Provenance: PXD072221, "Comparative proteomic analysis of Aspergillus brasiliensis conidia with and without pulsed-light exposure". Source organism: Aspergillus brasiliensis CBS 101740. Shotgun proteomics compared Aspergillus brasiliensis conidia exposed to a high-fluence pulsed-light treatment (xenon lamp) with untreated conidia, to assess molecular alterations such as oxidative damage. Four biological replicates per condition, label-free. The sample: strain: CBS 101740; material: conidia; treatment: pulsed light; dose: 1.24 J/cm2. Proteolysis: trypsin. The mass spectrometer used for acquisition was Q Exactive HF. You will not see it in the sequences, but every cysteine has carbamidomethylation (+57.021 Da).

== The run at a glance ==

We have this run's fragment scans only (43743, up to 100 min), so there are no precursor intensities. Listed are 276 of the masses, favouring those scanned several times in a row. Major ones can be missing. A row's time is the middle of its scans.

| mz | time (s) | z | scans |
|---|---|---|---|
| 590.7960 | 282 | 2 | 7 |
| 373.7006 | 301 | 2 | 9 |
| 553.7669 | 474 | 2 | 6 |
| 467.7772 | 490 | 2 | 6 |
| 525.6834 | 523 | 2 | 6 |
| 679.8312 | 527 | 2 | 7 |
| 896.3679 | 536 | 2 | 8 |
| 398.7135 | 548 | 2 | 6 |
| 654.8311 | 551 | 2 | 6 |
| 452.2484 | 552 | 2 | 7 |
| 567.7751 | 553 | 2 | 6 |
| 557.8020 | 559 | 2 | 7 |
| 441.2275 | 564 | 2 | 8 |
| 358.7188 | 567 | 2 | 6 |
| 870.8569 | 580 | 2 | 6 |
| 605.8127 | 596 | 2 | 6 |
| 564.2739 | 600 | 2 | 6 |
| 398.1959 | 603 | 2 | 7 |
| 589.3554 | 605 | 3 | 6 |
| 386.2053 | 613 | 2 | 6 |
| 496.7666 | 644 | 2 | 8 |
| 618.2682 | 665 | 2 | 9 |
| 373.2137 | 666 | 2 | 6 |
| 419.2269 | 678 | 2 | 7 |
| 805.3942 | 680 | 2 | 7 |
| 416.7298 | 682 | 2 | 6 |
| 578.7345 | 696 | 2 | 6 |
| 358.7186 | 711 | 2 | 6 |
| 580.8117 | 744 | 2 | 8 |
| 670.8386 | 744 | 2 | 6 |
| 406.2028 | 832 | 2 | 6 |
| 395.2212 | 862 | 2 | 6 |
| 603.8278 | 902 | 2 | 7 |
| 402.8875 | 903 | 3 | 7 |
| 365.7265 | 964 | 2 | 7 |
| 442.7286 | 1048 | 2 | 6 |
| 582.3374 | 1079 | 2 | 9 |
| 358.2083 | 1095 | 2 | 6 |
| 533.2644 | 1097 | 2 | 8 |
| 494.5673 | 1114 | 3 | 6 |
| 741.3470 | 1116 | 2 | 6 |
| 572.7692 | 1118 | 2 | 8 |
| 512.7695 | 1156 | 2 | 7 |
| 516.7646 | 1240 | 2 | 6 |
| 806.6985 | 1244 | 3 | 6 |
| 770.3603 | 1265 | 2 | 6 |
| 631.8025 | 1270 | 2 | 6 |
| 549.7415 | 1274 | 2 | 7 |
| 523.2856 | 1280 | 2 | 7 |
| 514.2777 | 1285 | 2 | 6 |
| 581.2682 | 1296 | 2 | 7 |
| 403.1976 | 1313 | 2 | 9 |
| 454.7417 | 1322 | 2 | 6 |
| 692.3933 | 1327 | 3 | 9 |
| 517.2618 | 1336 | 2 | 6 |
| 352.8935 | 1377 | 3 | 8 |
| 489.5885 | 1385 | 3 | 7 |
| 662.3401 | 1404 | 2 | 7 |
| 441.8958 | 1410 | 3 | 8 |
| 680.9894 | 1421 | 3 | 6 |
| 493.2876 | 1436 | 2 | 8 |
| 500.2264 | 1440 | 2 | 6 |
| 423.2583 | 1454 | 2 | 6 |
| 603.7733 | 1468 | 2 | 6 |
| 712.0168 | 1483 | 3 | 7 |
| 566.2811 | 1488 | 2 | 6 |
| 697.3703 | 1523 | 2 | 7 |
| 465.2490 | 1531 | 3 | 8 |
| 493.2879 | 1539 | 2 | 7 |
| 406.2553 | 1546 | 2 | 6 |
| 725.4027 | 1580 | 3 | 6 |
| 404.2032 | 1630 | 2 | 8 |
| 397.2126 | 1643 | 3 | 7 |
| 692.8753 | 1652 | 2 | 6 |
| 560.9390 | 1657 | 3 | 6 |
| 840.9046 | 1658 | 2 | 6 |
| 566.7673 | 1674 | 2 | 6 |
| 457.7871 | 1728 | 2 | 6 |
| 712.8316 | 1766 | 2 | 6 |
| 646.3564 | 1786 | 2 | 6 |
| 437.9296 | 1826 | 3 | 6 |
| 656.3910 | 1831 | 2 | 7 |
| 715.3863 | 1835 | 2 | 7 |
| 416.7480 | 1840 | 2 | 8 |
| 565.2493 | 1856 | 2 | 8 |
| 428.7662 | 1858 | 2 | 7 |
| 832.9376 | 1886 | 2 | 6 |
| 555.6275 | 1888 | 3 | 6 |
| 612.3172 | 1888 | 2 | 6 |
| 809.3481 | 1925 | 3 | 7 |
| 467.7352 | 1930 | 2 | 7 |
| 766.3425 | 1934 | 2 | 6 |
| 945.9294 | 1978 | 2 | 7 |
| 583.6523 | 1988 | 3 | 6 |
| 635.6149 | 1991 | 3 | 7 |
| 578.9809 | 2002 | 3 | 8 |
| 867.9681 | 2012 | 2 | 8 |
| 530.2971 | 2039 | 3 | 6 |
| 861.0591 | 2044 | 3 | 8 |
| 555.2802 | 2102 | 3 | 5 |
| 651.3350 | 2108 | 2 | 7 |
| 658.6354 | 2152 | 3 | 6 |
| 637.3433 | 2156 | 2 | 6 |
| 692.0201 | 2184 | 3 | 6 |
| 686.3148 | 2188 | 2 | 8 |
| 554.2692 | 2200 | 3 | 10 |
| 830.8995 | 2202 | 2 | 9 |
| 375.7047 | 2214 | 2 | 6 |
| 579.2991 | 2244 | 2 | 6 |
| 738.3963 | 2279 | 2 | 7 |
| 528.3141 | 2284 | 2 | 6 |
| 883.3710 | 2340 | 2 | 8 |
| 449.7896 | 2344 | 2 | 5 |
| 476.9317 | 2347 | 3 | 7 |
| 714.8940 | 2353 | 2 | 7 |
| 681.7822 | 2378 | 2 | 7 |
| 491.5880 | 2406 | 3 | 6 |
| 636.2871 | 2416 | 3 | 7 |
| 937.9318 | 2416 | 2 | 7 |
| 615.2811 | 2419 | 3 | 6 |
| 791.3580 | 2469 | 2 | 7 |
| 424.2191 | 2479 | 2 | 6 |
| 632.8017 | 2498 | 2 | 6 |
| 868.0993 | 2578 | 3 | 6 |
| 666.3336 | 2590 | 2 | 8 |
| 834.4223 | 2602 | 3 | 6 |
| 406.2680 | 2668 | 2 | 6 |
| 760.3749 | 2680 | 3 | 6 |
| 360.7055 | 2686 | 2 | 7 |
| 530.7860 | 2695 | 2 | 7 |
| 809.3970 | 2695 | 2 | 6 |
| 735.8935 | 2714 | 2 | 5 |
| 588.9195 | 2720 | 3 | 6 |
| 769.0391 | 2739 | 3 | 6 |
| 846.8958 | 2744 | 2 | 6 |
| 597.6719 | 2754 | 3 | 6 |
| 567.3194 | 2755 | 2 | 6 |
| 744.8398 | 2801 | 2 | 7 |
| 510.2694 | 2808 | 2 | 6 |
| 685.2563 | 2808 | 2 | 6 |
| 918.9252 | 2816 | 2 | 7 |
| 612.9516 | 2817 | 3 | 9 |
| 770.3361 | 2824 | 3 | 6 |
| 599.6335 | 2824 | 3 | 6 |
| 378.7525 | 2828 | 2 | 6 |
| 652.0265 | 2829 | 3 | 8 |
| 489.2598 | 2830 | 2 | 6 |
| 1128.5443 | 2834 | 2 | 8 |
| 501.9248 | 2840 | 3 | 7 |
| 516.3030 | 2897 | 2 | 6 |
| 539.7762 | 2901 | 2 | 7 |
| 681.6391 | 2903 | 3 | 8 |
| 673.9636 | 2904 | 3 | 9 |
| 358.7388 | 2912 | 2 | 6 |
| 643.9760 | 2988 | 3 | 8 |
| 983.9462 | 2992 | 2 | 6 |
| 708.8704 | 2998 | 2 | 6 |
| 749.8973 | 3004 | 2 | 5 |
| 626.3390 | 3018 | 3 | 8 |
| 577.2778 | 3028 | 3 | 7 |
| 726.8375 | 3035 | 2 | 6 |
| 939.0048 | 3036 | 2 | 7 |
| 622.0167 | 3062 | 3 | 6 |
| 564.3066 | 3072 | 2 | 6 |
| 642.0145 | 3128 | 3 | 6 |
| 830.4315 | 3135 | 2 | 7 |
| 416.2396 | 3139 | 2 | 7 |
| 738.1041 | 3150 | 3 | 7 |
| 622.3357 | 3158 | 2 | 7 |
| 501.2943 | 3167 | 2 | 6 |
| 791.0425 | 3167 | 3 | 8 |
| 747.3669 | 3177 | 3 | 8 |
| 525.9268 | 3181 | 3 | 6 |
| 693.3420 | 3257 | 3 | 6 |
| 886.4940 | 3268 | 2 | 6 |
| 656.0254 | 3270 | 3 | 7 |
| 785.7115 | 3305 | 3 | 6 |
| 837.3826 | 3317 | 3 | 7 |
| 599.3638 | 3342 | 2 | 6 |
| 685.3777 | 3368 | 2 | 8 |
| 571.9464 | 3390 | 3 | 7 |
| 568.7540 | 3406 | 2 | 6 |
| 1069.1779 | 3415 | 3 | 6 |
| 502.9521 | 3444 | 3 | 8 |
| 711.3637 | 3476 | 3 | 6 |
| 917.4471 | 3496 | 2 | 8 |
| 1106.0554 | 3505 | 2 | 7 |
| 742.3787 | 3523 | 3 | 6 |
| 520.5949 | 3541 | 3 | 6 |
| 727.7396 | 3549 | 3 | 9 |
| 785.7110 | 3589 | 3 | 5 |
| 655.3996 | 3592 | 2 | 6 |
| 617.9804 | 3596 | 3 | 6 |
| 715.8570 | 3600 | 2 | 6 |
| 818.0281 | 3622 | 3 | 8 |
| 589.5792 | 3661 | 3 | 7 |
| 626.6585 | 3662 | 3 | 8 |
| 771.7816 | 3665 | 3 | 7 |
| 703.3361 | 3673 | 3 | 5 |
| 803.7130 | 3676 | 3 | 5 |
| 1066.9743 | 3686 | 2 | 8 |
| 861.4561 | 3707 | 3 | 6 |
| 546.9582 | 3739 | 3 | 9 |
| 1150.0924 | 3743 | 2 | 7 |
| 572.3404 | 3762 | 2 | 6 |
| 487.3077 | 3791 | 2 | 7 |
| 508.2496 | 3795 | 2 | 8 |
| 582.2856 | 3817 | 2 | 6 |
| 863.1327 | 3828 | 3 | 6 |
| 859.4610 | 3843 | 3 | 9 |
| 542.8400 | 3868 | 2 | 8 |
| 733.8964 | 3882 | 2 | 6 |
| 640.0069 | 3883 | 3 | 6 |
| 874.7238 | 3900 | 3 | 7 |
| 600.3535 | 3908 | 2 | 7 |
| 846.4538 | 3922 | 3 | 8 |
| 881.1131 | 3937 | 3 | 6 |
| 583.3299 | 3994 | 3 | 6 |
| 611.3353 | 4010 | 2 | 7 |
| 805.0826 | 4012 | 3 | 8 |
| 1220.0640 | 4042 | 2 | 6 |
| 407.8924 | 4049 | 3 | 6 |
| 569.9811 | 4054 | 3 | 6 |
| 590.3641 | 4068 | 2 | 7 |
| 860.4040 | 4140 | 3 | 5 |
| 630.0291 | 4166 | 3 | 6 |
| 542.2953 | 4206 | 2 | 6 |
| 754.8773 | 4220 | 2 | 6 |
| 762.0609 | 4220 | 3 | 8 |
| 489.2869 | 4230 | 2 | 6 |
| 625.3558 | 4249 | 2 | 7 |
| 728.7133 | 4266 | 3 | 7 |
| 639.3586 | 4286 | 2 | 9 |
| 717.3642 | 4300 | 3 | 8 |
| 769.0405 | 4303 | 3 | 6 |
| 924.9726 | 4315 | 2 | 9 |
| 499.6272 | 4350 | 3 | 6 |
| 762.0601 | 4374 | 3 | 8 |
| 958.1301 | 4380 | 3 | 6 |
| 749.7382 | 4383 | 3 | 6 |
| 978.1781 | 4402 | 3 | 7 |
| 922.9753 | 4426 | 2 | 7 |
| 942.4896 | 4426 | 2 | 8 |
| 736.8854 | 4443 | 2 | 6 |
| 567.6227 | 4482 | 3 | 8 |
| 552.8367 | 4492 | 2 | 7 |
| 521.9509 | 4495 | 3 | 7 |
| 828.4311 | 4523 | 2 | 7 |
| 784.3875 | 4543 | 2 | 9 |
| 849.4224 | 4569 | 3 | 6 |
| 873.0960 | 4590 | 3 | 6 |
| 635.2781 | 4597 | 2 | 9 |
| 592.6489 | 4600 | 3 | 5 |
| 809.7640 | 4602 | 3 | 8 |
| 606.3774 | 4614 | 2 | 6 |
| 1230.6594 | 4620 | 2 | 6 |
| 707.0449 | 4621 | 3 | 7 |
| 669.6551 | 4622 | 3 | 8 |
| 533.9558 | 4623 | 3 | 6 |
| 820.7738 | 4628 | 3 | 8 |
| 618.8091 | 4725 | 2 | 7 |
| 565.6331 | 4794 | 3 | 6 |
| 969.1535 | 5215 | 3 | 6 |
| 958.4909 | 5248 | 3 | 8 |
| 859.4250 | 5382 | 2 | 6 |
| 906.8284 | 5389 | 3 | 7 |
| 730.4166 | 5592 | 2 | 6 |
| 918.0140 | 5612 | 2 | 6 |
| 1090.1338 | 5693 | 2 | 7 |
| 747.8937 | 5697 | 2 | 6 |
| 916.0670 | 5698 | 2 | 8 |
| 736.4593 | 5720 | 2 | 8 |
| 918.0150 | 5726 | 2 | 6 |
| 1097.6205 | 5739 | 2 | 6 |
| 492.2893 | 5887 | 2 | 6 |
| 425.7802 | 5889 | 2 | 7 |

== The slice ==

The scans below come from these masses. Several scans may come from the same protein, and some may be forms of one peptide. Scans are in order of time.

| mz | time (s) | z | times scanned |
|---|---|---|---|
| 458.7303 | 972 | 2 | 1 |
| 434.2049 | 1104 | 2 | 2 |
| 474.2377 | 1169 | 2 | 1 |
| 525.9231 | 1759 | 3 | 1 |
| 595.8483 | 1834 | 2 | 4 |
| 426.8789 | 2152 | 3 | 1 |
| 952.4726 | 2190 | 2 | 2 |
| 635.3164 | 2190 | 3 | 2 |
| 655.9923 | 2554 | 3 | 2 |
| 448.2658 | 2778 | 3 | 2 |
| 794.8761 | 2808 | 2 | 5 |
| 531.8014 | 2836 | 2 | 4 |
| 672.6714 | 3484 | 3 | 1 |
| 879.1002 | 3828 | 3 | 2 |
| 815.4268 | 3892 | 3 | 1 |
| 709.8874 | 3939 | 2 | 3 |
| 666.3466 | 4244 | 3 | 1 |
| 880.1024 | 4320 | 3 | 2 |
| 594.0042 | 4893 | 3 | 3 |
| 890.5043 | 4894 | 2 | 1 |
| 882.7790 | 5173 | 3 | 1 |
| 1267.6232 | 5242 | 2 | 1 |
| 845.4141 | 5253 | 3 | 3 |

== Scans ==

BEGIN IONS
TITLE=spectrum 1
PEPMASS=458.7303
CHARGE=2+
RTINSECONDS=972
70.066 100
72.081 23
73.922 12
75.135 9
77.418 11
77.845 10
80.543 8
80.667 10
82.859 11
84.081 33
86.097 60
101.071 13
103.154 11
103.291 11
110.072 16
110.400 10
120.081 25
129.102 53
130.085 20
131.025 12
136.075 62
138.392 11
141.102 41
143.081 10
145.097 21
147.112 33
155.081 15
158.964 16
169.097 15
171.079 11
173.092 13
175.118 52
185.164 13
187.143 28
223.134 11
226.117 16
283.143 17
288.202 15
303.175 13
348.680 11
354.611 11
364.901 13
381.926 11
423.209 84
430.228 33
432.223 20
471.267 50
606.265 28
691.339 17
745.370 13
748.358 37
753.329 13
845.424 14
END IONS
Proposed sequence: APGFNPGEK
Confidence in the match: 90%
Labelled peaks: 147.11 [y1], 430.23 [y4], 691.34 [y6], 748.36 [y7], 423.21 [y8^2+], 169.10 [b2], 226.12 [b3], 129.10 [y1-H2O], 130.09 [y1-NH3], 141.10 [a2], 70.07 [P immonium], 84.08 [K-NH3 immonium], 120.08 [F immonium]

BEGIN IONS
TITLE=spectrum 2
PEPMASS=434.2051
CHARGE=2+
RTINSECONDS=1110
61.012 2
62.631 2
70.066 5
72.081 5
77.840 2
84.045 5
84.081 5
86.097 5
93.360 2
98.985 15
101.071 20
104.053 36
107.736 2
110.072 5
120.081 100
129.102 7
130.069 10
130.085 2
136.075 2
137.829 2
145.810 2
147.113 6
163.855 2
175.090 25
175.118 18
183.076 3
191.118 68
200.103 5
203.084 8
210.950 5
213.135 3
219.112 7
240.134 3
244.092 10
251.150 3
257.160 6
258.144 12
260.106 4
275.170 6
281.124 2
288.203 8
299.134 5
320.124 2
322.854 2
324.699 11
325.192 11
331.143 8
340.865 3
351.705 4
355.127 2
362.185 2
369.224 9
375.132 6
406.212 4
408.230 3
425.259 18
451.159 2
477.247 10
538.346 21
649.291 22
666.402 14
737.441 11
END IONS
Proposed sequence: AFGDAMQK
Confidence in the match: 98%
Labelled peaks: 147.11 [y1], 275.17 [y2], 406.21 [y3], 477.25 [y4], 649.29 [y6], 219.11 [b2], 129.10 [y1-H2O], 130.09 [y1-NH3], 257.16 [y2-H2O], 258.14 [y2-NH3], 191.12 [a2], 244.09 [int GDA], 260.11 [int MQ], 320.12 [int FGD], 375.13 [int GDAM], 84.05 [Q-NH3 immonium], 84.08 [K-NH3 immonium], 101.07 [Q immonium], 104.05 [M immonium], 120.08 [F immonium]
Likely interfering peptide: MAQLHLR [z=2] - 175.12 [y1], 203.08 [b2], 288.20 [y2], 331.14 [b3], 425.26 [y3], 538.35 [y4], 666.40 [y5], 737.44 [y6]

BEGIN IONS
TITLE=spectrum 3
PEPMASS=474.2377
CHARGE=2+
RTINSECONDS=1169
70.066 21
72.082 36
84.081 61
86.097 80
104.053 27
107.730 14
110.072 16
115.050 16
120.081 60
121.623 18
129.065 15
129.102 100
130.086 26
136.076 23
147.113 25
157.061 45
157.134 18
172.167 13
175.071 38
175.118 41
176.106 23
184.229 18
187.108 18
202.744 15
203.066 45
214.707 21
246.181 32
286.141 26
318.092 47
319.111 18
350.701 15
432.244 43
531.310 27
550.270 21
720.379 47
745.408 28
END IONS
Proposed sequence: SDDVVGEVK
Confidence in the match: 99%
Labelled peaks: 147.11 [y1], 246.18 [y2], 432.24 [y4], 531.31 [y5], 745.41 [y7], 203.07 [b2], 318.09 [b3], 129.10 [y1-H2O], 130.09 [y1-NH3], 175.07 [a2], 286.14 [int VGE], 72.08 [V immonium], 84.08 [K-NH3 immonium]

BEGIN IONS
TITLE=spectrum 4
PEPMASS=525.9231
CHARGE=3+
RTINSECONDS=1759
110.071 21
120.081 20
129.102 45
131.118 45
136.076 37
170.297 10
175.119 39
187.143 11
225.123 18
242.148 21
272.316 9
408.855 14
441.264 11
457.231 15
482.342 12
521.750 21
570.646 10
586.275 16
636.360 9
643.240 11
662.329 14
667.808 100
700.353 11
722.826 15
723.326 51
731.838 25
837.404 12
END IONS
Proposed sequence: LQYEEGRFNTYR
Confidence in the match: 99%
Labelled peaks: 175.12 [y1], 457.23 [y7^2+], 521.75 [y8^2+], 586.28 [y9^2+], 667.81 [y10^2+], 731.84 [y11^2+], 242.15 [b2], 722.83 [y11-H2O^2+], 723.33 [y11-NH3^2+], 225.12 [b2-NH3], 120.08 [F immonium], 136.08 [Y immonium]

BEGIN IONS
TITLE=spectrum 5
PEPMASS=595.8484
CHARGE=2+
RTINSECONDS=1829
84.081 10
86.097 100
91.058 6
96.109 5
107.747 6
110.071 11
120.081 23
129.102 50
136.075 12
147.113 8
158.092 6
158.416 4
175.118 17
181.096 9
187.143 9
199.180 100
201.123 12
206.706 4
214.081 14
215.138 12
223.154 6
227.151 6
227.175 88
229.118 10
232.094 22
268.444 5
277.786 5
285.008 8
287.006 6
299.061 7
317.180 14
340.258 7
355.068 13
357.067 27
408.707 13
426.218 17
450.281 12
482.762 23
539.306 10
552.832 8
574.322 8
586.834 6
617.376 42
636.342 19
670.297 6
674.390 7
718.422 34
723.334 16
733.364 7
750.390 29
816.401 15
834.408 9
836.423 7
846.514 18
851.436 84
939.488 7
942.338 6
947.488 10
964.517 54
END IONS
Proposed sequence: LLITNGEFRK
Confidence in the match: 99%
Labelled peaks: 147.11 [y1], 450.28 [y3], 636.34 [y5], 750.39 [y6], 851.44 [y7], 426.22 [y7^2+], 964.52 [y8], 482.76 [y8^2+], 539.31 [y9^2+], 227.18 [b2], 340.26 [b3], 129.10 [y1-H2O], 733.36 [y6-NH3], 834.41 [y7-NH3], 947.49 [y8-NH3], 199.18 [a2], 586.83 [parent-H2O^2+], 187.14 [int IT-CO], 215.14 [int IT], 84.08 [K-NH3 immonium], 86.10 [L/I immonium], 120.08 [F immonium]

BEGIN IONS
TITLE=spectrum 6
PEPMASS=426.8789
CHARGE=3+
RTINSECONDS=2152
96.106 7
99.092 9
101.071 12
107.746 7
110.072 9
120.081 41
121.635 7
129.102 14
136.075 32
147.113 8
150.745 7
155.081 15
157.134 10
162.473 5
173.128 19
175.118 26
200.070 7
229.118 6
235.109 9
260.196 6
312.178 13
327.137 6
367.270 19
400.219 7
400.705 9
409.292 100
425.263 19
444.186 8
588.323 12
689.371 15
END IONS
Proposed sequence: QADFQTYLHR
Confidence in the match: 99%
Labelled peaks: 175.12 [y1], 312.18 [y2], 425.26 [y3], 588.32 [y4], 689.37 [y5], 400.22 [y6-H2O^2+], 400.71 [y6-NH3^2+], 444.19 [b4-H2O], 101.07 [a1], 110.07 [H immonium], 120.08 [F immonium], 136.08 [Y immonium]

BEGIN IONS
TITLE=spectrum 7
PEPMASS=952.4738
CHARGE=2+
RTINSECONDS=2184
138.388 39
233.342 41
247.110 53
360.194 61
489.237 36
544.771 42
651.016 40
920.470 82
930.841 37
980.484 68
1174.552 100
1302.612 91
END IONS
Proposed sequence: M[+15.9949]VIEIQGHSDYQQAIR
Confidence in the match: 90%
Labelled peaks: 980.48 [y8], 1174.55 [y10], 1302.61 [y11], 247.11 [b2], 360.19 [b3], 489.24 [b4], 920.47 [parent-CH4SO^2+]

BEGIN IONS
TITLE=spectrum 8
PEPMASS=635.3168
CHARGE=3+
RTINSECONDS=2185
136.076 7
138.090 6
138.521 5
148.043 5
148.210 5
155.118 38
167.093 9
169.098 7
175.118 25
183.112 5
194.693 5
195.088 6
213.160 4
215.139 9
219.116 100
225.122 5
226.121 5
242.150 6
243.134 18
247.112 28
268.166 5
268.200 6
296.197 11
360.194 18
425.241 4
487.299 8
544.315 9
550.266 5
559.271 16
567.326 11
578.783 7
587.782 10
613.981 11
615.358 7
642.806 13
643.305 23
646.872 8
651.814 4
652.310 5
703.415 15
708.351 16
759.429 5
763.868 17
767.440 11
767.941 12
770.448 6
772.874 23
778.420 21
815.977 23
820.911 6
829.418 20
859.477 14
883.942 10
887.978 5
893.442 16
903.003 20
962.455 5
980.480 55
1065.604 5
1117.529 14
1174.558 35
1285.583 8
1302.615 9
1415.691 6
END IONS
Same neutral mass as scan 7, in a different charge state and at about the same time. Shared peaks include scan 7's b2, b3, y8, y10 and y11.
Proposed sequence: M[+15.9949]VIEIQGHSDYQQAIR
Confidence in the match: 99%
Labelled peaks: 175.12 [y1], 487.30 [y4], 615.36 [y5], 778.42 [y6], 893.44 [y7], 980.48 [y8], 1117.53 [y9], 559.27 [y9^2+], 1174.56 [y10], 587.78 [y10^2+], 1302.62 [y11], 651.81 [y11^2+], 1415.69 [y12], 708.35 [y12^2+], 772.87 [y13^2+], 829.42 [y14^2+], 247.11 [b2], 360.19 [b3], 962.46 [y8-H2O], 550.27 [y9-H2O^2+], 578.78 [y10-H2O^2+], 1285.58 [y11-NH3], 642.81 [y11-H2O^2+], 643.31 [y11-NH3^2+], 763.87 [y13-H2O^2+], 820.91 [y14-NH3^2+], 183.11 [b2-CH4SO], 296.20 [b3-CH4SO], 425.24 [b4-CH4SO], 219.12 [a2], 613.98 [parent-CH4SO^3+], 167.09 [int GH-CO], 195.09 [int GH], 213.16 [int VI], 215.14 [int IE-CO], 225.12 [int IE-H2O], 242.15 [int IQ], 243.13 [int IE], 136.08 [Y immonium], 652.31 [y11^2+ isotope]

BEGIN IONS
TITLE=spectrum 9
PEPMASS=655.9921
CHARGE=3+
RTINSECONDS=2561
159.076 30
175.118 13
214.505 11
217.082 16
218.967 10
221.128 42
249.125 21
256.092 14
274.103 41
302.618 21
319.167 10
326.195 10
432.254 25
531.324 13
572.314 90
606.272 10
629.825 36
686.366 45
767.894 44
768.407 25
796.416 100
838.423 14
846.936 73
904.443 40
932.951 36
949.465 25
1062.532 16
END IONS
Proposed sequence: TGDTGYIDNRDNLVLSGR
Confidence in the match: 99%
Labelled peaks: 175.12 [y1], 319.17 [y3], 432.25 [y4], 531.32 [y5], 572.31 [y10^2+], 629.83 [y11^2+], 686.37 [y12^2+], 767.89 [y13^2+], 796.42 [y14^2+], 846.94 [y15^2+], 904.44 [y16^2+], 932.95 [y17^2+], 159.08 [b2], 274.10 [b3], 838.42 [y15-NH3^2+], 256.09 [b3-H2O], 217.08 [int DT]

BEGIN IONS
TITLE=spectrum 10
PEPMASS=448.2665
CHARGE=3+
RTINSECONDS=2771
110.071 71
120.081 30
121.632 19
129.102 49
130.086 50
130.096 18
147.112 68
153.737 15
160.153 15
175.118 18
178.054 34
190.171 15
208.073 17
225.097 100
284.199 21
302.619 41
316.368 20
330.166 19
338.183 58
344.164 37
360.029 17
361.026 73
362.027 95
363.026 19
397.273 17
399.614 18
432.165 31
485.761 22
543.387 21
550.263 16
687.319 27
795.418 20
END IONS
Proposed sequence: SHLPDHILGLIK
Confidence in the match: 99%
Labelled peaks: 147.11 [y1], 543.39 [y5], 397.27 [y7^2+], 225.10 [b2], 338.18 [b3], 550.26 [b5], 687.32 [b6], 344.16 [b6^2+], 485.76 [b9^2+], 129.10 [y1-H2O], 130.09 [y1-NH3], 284.20 [int ILG], 110.07 [H immonium]

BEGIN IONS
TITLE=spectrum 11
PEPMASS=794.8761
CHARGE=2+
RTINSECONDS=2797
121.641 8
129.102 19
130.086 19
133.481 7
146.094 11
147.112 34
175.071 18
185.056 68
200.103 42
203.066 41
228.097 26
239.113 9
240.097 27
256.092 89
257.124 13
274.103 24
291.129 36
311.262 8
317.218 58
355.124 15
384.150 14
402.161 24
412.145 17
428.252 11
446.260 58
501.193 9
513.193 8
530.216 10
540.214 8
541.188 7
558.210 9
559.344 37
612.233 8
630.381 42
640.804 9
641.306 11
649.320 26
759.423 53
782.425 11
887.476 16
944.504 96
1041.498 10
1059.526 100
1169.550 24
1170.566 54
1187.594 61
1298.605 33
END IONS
Proposed sequence: DSAQQDGQEALEGLK
Confidence in the match: 99%
Labelled peaks: 147.11 [y1], 317.22 [y3], 446.26 [y4], 559.34 [y5], 630.38 [y6], 759.42 [y7], 887.48 [y8], 944.50 [y9], 1059.53 [y10], 1187.59 [y11], 203.07 [b2], 274.10 [b3], 402.16 [b4], 530.22 [b5], 129.10 [y1-H2O], 130.09 [y1-NH3], 428.25 [y4-H2O], 1170.57 [y11-NH3], 649.32 [y12-H2O^2+], 185.06 [b2-H2O], 256.09 [b3-H2O], 384.15 [b4-H2O], 513.19 [b5-NH3], 175.07 [a2], 200.10 [int AQ], 257.12 [int QQ]

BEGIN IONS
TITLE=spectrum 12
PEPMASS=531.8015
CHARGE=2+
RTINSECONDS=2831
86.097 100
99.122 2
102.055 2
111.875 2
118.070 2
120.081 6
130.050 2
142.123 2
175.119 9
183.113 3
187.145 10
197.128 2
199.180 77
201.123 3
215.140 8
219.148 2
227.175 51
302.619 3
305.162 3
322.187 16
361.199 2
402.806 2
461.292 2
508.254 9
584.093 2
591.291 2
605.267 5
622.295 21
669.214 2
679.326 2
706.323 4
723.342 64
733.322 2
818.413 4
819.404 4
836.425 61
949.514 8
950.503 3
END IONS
Compared with scan 5, this peptide measures about 128.09 Da lighter. Shared peaks include scan 5's b2. Shifted by that mass: that scan's y3 to 322.19 (y2 here), y5 to 508.25 (y4 here), y6 to 622.30 (y5 here), y7 to 723.34 (y6 here), y8 to 836.43 (y7 here).
Proposed sequence: LLITNGEFR
Confidence in the match: 99%
Labelled peaks: 175.12 [y1], 322.19 [y2], 508.25 [y4], 622.30 [y5], 723.34 [y6], 836.43 [y7], 949.51 [y8], 227.18 [b2], 305.16 [y2-NH3], 605.27 [y5-NH3], 818.41 [y7-H2O], 819.40 [y7-NH3], 199.18 [a2], 187.15 [int IT-CO], 197.13 [int IT-H2O], 215.14 [int IT], 86.10 [L/I immonium], 102.06 [E immonium], 120.08 [F immonium]

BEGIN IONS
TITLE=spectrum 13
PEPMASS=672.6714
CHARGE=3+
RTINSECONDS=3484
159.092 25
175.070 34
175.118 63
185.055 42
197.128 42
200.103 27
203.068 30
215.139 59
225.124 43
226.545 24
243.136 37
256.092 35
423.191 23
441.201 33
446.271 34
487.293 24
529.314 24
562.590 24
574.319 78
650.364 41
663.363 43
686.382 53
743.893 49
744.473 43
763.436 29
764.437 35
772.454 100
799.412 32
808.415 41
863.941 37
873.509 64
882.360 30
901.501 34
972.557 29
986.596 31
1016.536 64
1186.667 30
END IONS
Compared with scan 11, the neutral mass is about 427.25 Da heavier. Recurring here: scan 11's b2. Moved by the same mass: scan 11's y3 to 744.47 (y7 here), y4 to 873.51 (y8 here), y5 to 986.60 (y9 here), y7 to 1186.67 (y11 here).
Proposed sequence: DSAQQDGQEALEGLKTLGR
Confidence in the match: 99%
Labelled peaks: 175.12 [y1], 446.27 [y4], 744.47 [y7], 873.51 [y8], 986.60 [y9], 529.31 [y10^2+], 1186.67 [y11], 686.38 [y13^2+], 743.89 [y14^2+], 203.07 [b2], 799.41 [y15-NH3^2+], 185.06 [b2-H2O], 256.09 [b3-H2O], 175.07 [a2]

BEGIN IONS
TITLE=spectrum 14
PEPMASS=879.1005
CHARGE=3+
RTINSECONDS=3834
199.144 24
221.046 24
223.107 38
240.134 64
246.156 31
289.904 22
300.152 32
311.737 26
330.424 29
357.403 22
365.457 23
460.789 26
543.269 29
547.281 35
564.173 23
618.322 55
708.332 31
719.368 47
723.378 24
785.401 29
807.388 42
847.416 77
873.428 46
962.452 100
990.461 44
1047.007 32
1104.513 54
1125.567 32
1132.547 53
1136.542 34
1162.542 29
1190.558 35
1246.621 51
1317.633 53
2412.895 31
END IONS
Proposed sequence: no confident match

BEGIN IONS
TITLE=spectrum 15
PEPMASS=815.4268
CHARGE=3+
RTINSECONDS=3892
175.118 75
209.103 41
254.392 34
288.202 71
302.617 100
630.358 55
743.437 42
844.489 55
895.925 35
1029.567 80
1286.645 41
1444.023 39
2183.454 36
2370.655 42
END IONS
Proposed sequence: SKALSSPSQELSAEGQTLVQDLR
Confidence in the match: 90%
Labelled peaks: 175.12 [y1], 288.20 [y2], 630.36 [y5], 743.44 [y6], 844.49 [y7], 1029.57 [y9], 1286.65 [b13]

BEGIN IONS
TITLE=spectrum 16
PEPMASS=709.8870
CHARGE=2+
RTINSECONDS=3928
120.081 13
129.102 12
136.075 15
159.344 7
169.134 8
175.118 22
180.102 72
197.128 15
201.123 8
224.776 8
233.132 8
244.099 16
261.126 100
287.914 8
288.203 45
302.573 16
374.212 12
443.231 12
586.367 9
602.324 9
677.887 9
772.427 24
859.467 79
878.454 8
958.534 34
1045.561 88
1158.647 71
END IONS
Proposed sequence: IM[+15.9949]ISVSGIQADLR
Confidence in the match: 99%
Labelled peaks: 175.12 [y1], 288.20 [y2], 602.32 [y5], 772.43 [y7], 859.47 [y8], 958.53 [y9], 1045.56 [y10], 1158.65 [y11], 261.13 [b2], 374.21 [b3], 197.13 [b2-CH4SO], 443.23 [b4-H2O], 233.13 [a2], 677.89 [parent-CH4SO^2+], 201.12 [int IS]

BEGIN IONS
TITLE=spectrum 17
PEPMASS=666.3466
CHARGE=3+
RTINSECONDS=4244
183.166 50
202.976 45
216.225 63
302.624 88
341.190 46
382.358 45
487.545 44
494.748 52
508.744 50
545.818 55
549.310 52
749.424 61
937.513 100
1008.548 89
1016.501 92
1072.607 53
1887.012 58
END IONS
Proposed sequence: M[+15.9949]VLSGGEANLASTSILFNR at M+1
Confidence in the match: 60%
Labelled peaks: 549.31 [y4], 749.42 [y6], 937.51 [y8], 1008.55 [y9]

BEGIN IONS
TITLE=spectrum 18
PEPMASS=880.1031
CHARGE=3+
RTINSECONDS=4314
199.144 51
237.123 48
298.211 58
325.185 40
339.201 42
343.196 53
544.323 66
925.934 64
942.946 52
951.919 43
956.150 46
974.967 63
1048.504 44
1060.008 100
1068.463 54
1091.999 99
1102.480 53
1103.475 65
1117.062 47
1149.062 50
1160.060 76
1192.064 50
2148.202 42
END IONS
Proposed sequence: VGVSISFVSNREEWEM[+15.9949]LDQIQR
Confidence in the match: 90%
Labelled peaks: 544.32 [y4], 1048.50 [y8], 974.97 [y15^2+], 1092.00 [y17^2+], 1192.06 [y19^2+], 343.20 [b4], 1060.01 [y17-CH4SO^2+], 325.19 [b4-H2O], 1160.06 [b20-NH3^2+]

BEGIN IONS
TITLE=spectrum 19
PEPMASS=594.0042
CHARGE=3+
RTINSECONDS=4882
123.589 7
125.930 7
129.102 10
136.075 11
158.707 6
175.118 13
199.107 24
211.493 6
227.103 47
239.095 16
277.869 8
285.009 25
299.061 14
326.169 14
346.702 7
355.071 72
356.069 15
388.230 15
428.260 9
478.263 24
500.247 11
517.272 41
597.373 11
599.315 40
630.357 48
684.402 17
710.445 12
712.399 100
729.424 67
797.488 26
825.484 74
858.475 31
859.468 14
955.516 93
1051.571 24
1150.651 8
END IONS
Proposed sequence: DIRDVILPEVLENVR
Confidence in the match: 99%
Labelled peaks: 175.12 [y1], 388.23 [y3], 517.27 [y4], 630.36 [y5], 729.42 [y6], 858.48 [y7], 955.52 [y8], 478.26 [y8^2+], 500.25 [b4], 599.32 [b5], 712.40 [b6], 825.48 [b7], 1051.57 [b9], 1150.65 [b10], 684.40 [a6], 797.49 [a7], 199.11 [int PE-CO], 227.10 [int PE], 326.17 [int PEV]

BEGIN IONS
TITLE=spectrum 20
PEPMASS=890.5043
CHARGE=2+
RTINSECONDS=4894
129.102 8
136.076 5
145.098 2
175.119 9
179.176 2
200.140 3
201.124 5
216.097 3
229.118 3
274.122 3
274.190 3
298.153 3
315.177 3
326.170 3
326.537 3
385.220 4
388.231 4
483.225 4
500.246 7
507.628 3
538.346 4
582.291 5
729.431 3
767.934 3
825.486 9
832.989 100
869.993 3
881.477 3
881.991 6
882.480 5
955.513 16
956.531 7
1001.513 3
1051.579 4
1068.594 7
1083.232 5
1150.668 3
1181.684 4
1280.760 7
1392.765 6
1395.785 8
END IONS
The same neutral mass as scan 19, in a different charge state and at about the same time. The peaks in common include that scan's b4, b7, b9, y1, y3, y6 and y8.
Proposed sequence: DIRDVILPEVLENVR
Confidence in the match: 99%
Labelled peaks: 175.12 [y1], 274.19 [y2], 388.23 [y3], 729.43 [y6], 955.51 [y8], 1068.59 [y9], 1181.68 [y10], 1280.76 [y11], 1395.79 [y12], 832.99 [y14^2+], 229.12 [b2], 385.22 [b3], 500.25 [b4], 825.49 [b7], 1051.58 [b9], 1392.77 [b12], 767.93 [y13-NH3^2+], 483.23 [b4-NH3], 582.29 [b5-NH3], 201.12 [a2], 881.99 [parent-NH3^2+], 326.17 [int PEV]

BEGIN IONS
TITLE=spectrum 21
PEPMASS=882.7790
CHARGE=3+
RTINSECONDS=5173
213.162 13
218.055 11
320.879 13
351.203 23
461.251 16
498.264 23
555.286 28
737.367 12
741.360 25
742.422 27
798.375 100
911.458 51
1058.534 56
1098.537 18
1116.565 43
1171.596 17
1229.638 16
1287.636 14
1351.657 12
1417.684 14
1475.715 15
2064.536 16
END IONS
Proposed sequence: KQGFPAITDTGIMDIFLGGEGFGFK
Confidence in the match: 99%
Labelled peaks: 351.20 [y3], 498.26 [y4], 555.29 [y5], 741.36 [y7], 798.38 [y8], 911.46 [y9], 1058.53 [y10], 1171.60 [y11], 1417.68 [y13], 461.25 [b4], 742.42 [b7], 1116.57 [b11], 1229.64 [b12], 1475.72 [b14], 1098.54 [b11-H2O]

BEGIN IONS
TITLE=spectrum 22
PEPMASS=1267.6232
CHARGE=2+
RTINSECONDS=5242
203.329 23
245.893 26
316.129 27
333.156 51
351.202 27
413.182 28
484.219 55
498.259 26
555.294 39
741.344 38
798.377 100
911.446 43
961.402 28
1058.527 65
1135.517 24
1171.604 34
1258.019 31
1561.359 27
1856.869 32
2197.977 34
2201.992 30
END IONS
Against scan 21, the neutral mass is about 112.08 Da lighter. Shared peaks include that scan's y3, y5, y7, y8, y9, y10 and y11.
Proposed sequence: QGFPAITDTGIM[+15.9949]DIFLGGEGFGFK
Confidence in the match: 90%
Labelled peaks: 351.20 [y3], 555.29 [y5], 741.34 [y7], 798.38 [y8], 911.45 [y9], 1058.53 [y10], 1171.60 [y11], 333.16 [b3], 316.13 [b3-NH3], 413.18 [b4-NH3], 484.22 [b5-NH3]

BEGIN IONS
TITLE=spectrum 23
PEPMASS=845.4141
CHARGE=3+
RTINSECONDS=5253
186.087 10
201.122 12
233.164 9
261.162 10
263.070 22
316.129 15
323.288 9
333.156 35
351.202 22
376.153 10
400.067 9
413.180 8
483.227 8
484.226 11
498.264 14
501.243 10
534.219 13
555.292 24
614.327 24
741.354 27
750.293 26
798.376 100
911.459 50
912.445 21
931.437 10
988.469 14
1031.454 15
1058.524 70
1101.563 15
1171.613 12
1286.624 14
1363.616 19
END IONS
Same neutral mass as scan 22, at another charge and at about the same time. Recurring here: scan 22's b3, y3, y5, y7, y8, y9, y10 and y11.
Proposed sequence: QGFPAITDTGIM[+15.9949]DIFLGGEGFGFK
Confidence in the match: 99%
Labelled peaks: 351.20 [y3], 498.26 [y4], 555.29 [y5], 741.35 [y7], 798.38 [y8], 911.46 [y9], 1058.52 [y10], 1171.61 [y11], 1286.62 [y12], 186.09 [b2], 333.16 [b3], 501.24 [b5], 614.33 [b6], 931.44 [b9], 988.47 [b10], 1101.56 [b11], 1363.62 [b13], 316.13 [b3-NH3], 413.18 [b4-NH3], 483.23 [b5-H2O], 263.07 [int M[+15.9949]D], 376.15 [int IM[+15.9949]D]

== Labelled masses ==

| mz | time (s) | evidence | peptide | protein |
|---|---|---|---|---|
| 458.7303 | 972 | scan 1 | APGFNPGEK | Carrier domain-containing protein (A0A1L9UCM5) |
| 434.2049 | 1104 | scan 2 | AFGDAMQK | Uncharacterized protein (A0A1L9USW0) |
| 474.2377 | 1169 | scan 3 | SDDVVGEVK | Citrate synthase (A0A1L9UBK7) |
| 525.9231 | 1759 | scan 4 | LQYEEGRFNTYR | Carrier domain-containing protein (A0A1L9UCM5) |
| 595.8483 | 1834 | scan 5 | LLITNGEFRK | Uncharacterized protein (A0A1L9USW0) |
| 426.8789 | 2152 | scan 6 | QADFQTYLHR | RNA helicase (A0A1L9U831) |
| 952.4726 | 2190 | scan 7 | M[+15.9949]VIEIQGHSDYQQAIR | Uncharacterized protein (A0A1L9USW0) |
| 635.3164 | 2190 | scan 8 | M[+15.9949]VIEIQGHSDYQQAIR | Uncharacterized protein (A0A1L9USW0) |
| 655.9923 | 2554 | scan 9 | TGDTGYIDNRDNLVLSGR | Carrier domain-containing protein (A0A1L9UCM5) |
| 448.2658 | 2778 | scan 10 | SHLPDHILGLIK | Citrate synthase (A0A1L9UBK7) |
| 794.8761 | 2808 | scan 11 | DSAQQDGQEALEGLK | Uncharacterized protein (A0A1L9USW0) |
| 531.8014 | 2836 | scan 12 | LLITNGEFR | Uncharacterized protein (A0A1L9USW0) |
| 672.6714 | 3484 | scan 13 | DSAQQDGQEALEGLKTLGR | Uncharacterized protein (A0A1L9USW0) |
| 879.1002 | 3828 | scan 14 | unlabelled | - |
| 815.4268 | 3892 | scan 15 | SKALSSPSQELSAEGQTLVQDLR | Uncharacterized protein (A0A1L9USW0) |
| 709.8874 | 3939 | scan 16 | IM[+15.9949]ISVSGIQADLR | Uncharacterized protein (A0A1L9USW0) |
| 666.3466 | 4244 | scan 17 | M[+15.9949]VLSGGEANLASTSILFNR at M+1 (uncertain) | Carrier domain-containing protein (A0A1L9UCM5), if the peptide is right |
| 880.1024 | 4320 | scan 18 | VGVSISFVSNREEWEM[+15.9949]LDQIQR | RNA helicase (A0A1L9U831) |
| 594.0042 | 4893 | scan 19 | DIRDVILPEVLENVR | Uncharacterized protein (A0A1L9USW0) |
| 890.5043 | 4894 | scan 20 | DIRDVILPEVLENVR | Uncharacterized protein (A0A1L9USW0) |
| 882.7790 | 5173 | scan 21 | KQGFPAITDTGIMDIFLGGEGFGFK | Uncharacterized protein (A0A1L9USW0) |
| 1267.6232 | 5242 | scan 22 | QGFPAITDTGIM[+15.9949]DIFLGGEGFGFK | Uncharacterized protein (A0A1L9USW0) |
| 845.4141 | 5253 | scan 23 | QGFPAITDTGIM[+15.9949]DIFLGGEGFGFK | Uncharacterized protein (A0A1L9USW0) |

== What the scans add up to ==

- Scans 1, 4 and 9: 3 peptides of Carrier domain-containing protein (ASPBRDRAFT_131188, A0A1L9UCM5). These scans cover residues 407-424, 535-546 and 694-702 of its 925 residues. Scan 17 may belong here too.
- Scans 2, 5, 7, 8, 11, 12, 13, 15, 16, 19, 20, 21, 22 and 23: 11 peptides of Uncharacterized protein (ASPBRDRAFT_119451, A0A1L9USW0). These scans cover residues 53-75, 119-147, 296-311, 455-462, 484-498, 554-566 and 575-599 of its 909 residues.
- Scans 3 and 10: 2 peptides of Citrate synthase (ASPBRDRAFT_46350, A0A1L9UBK7). These scans cover residues 57-65 and 146-157 of its 466 residues.
- Scans 6 and 18: 2 peptides of RNA helicase (ASPBRDRAFT_47350, A0A1L9U831). These scans cover residues 407-416 and 426-447 of its 482 residues.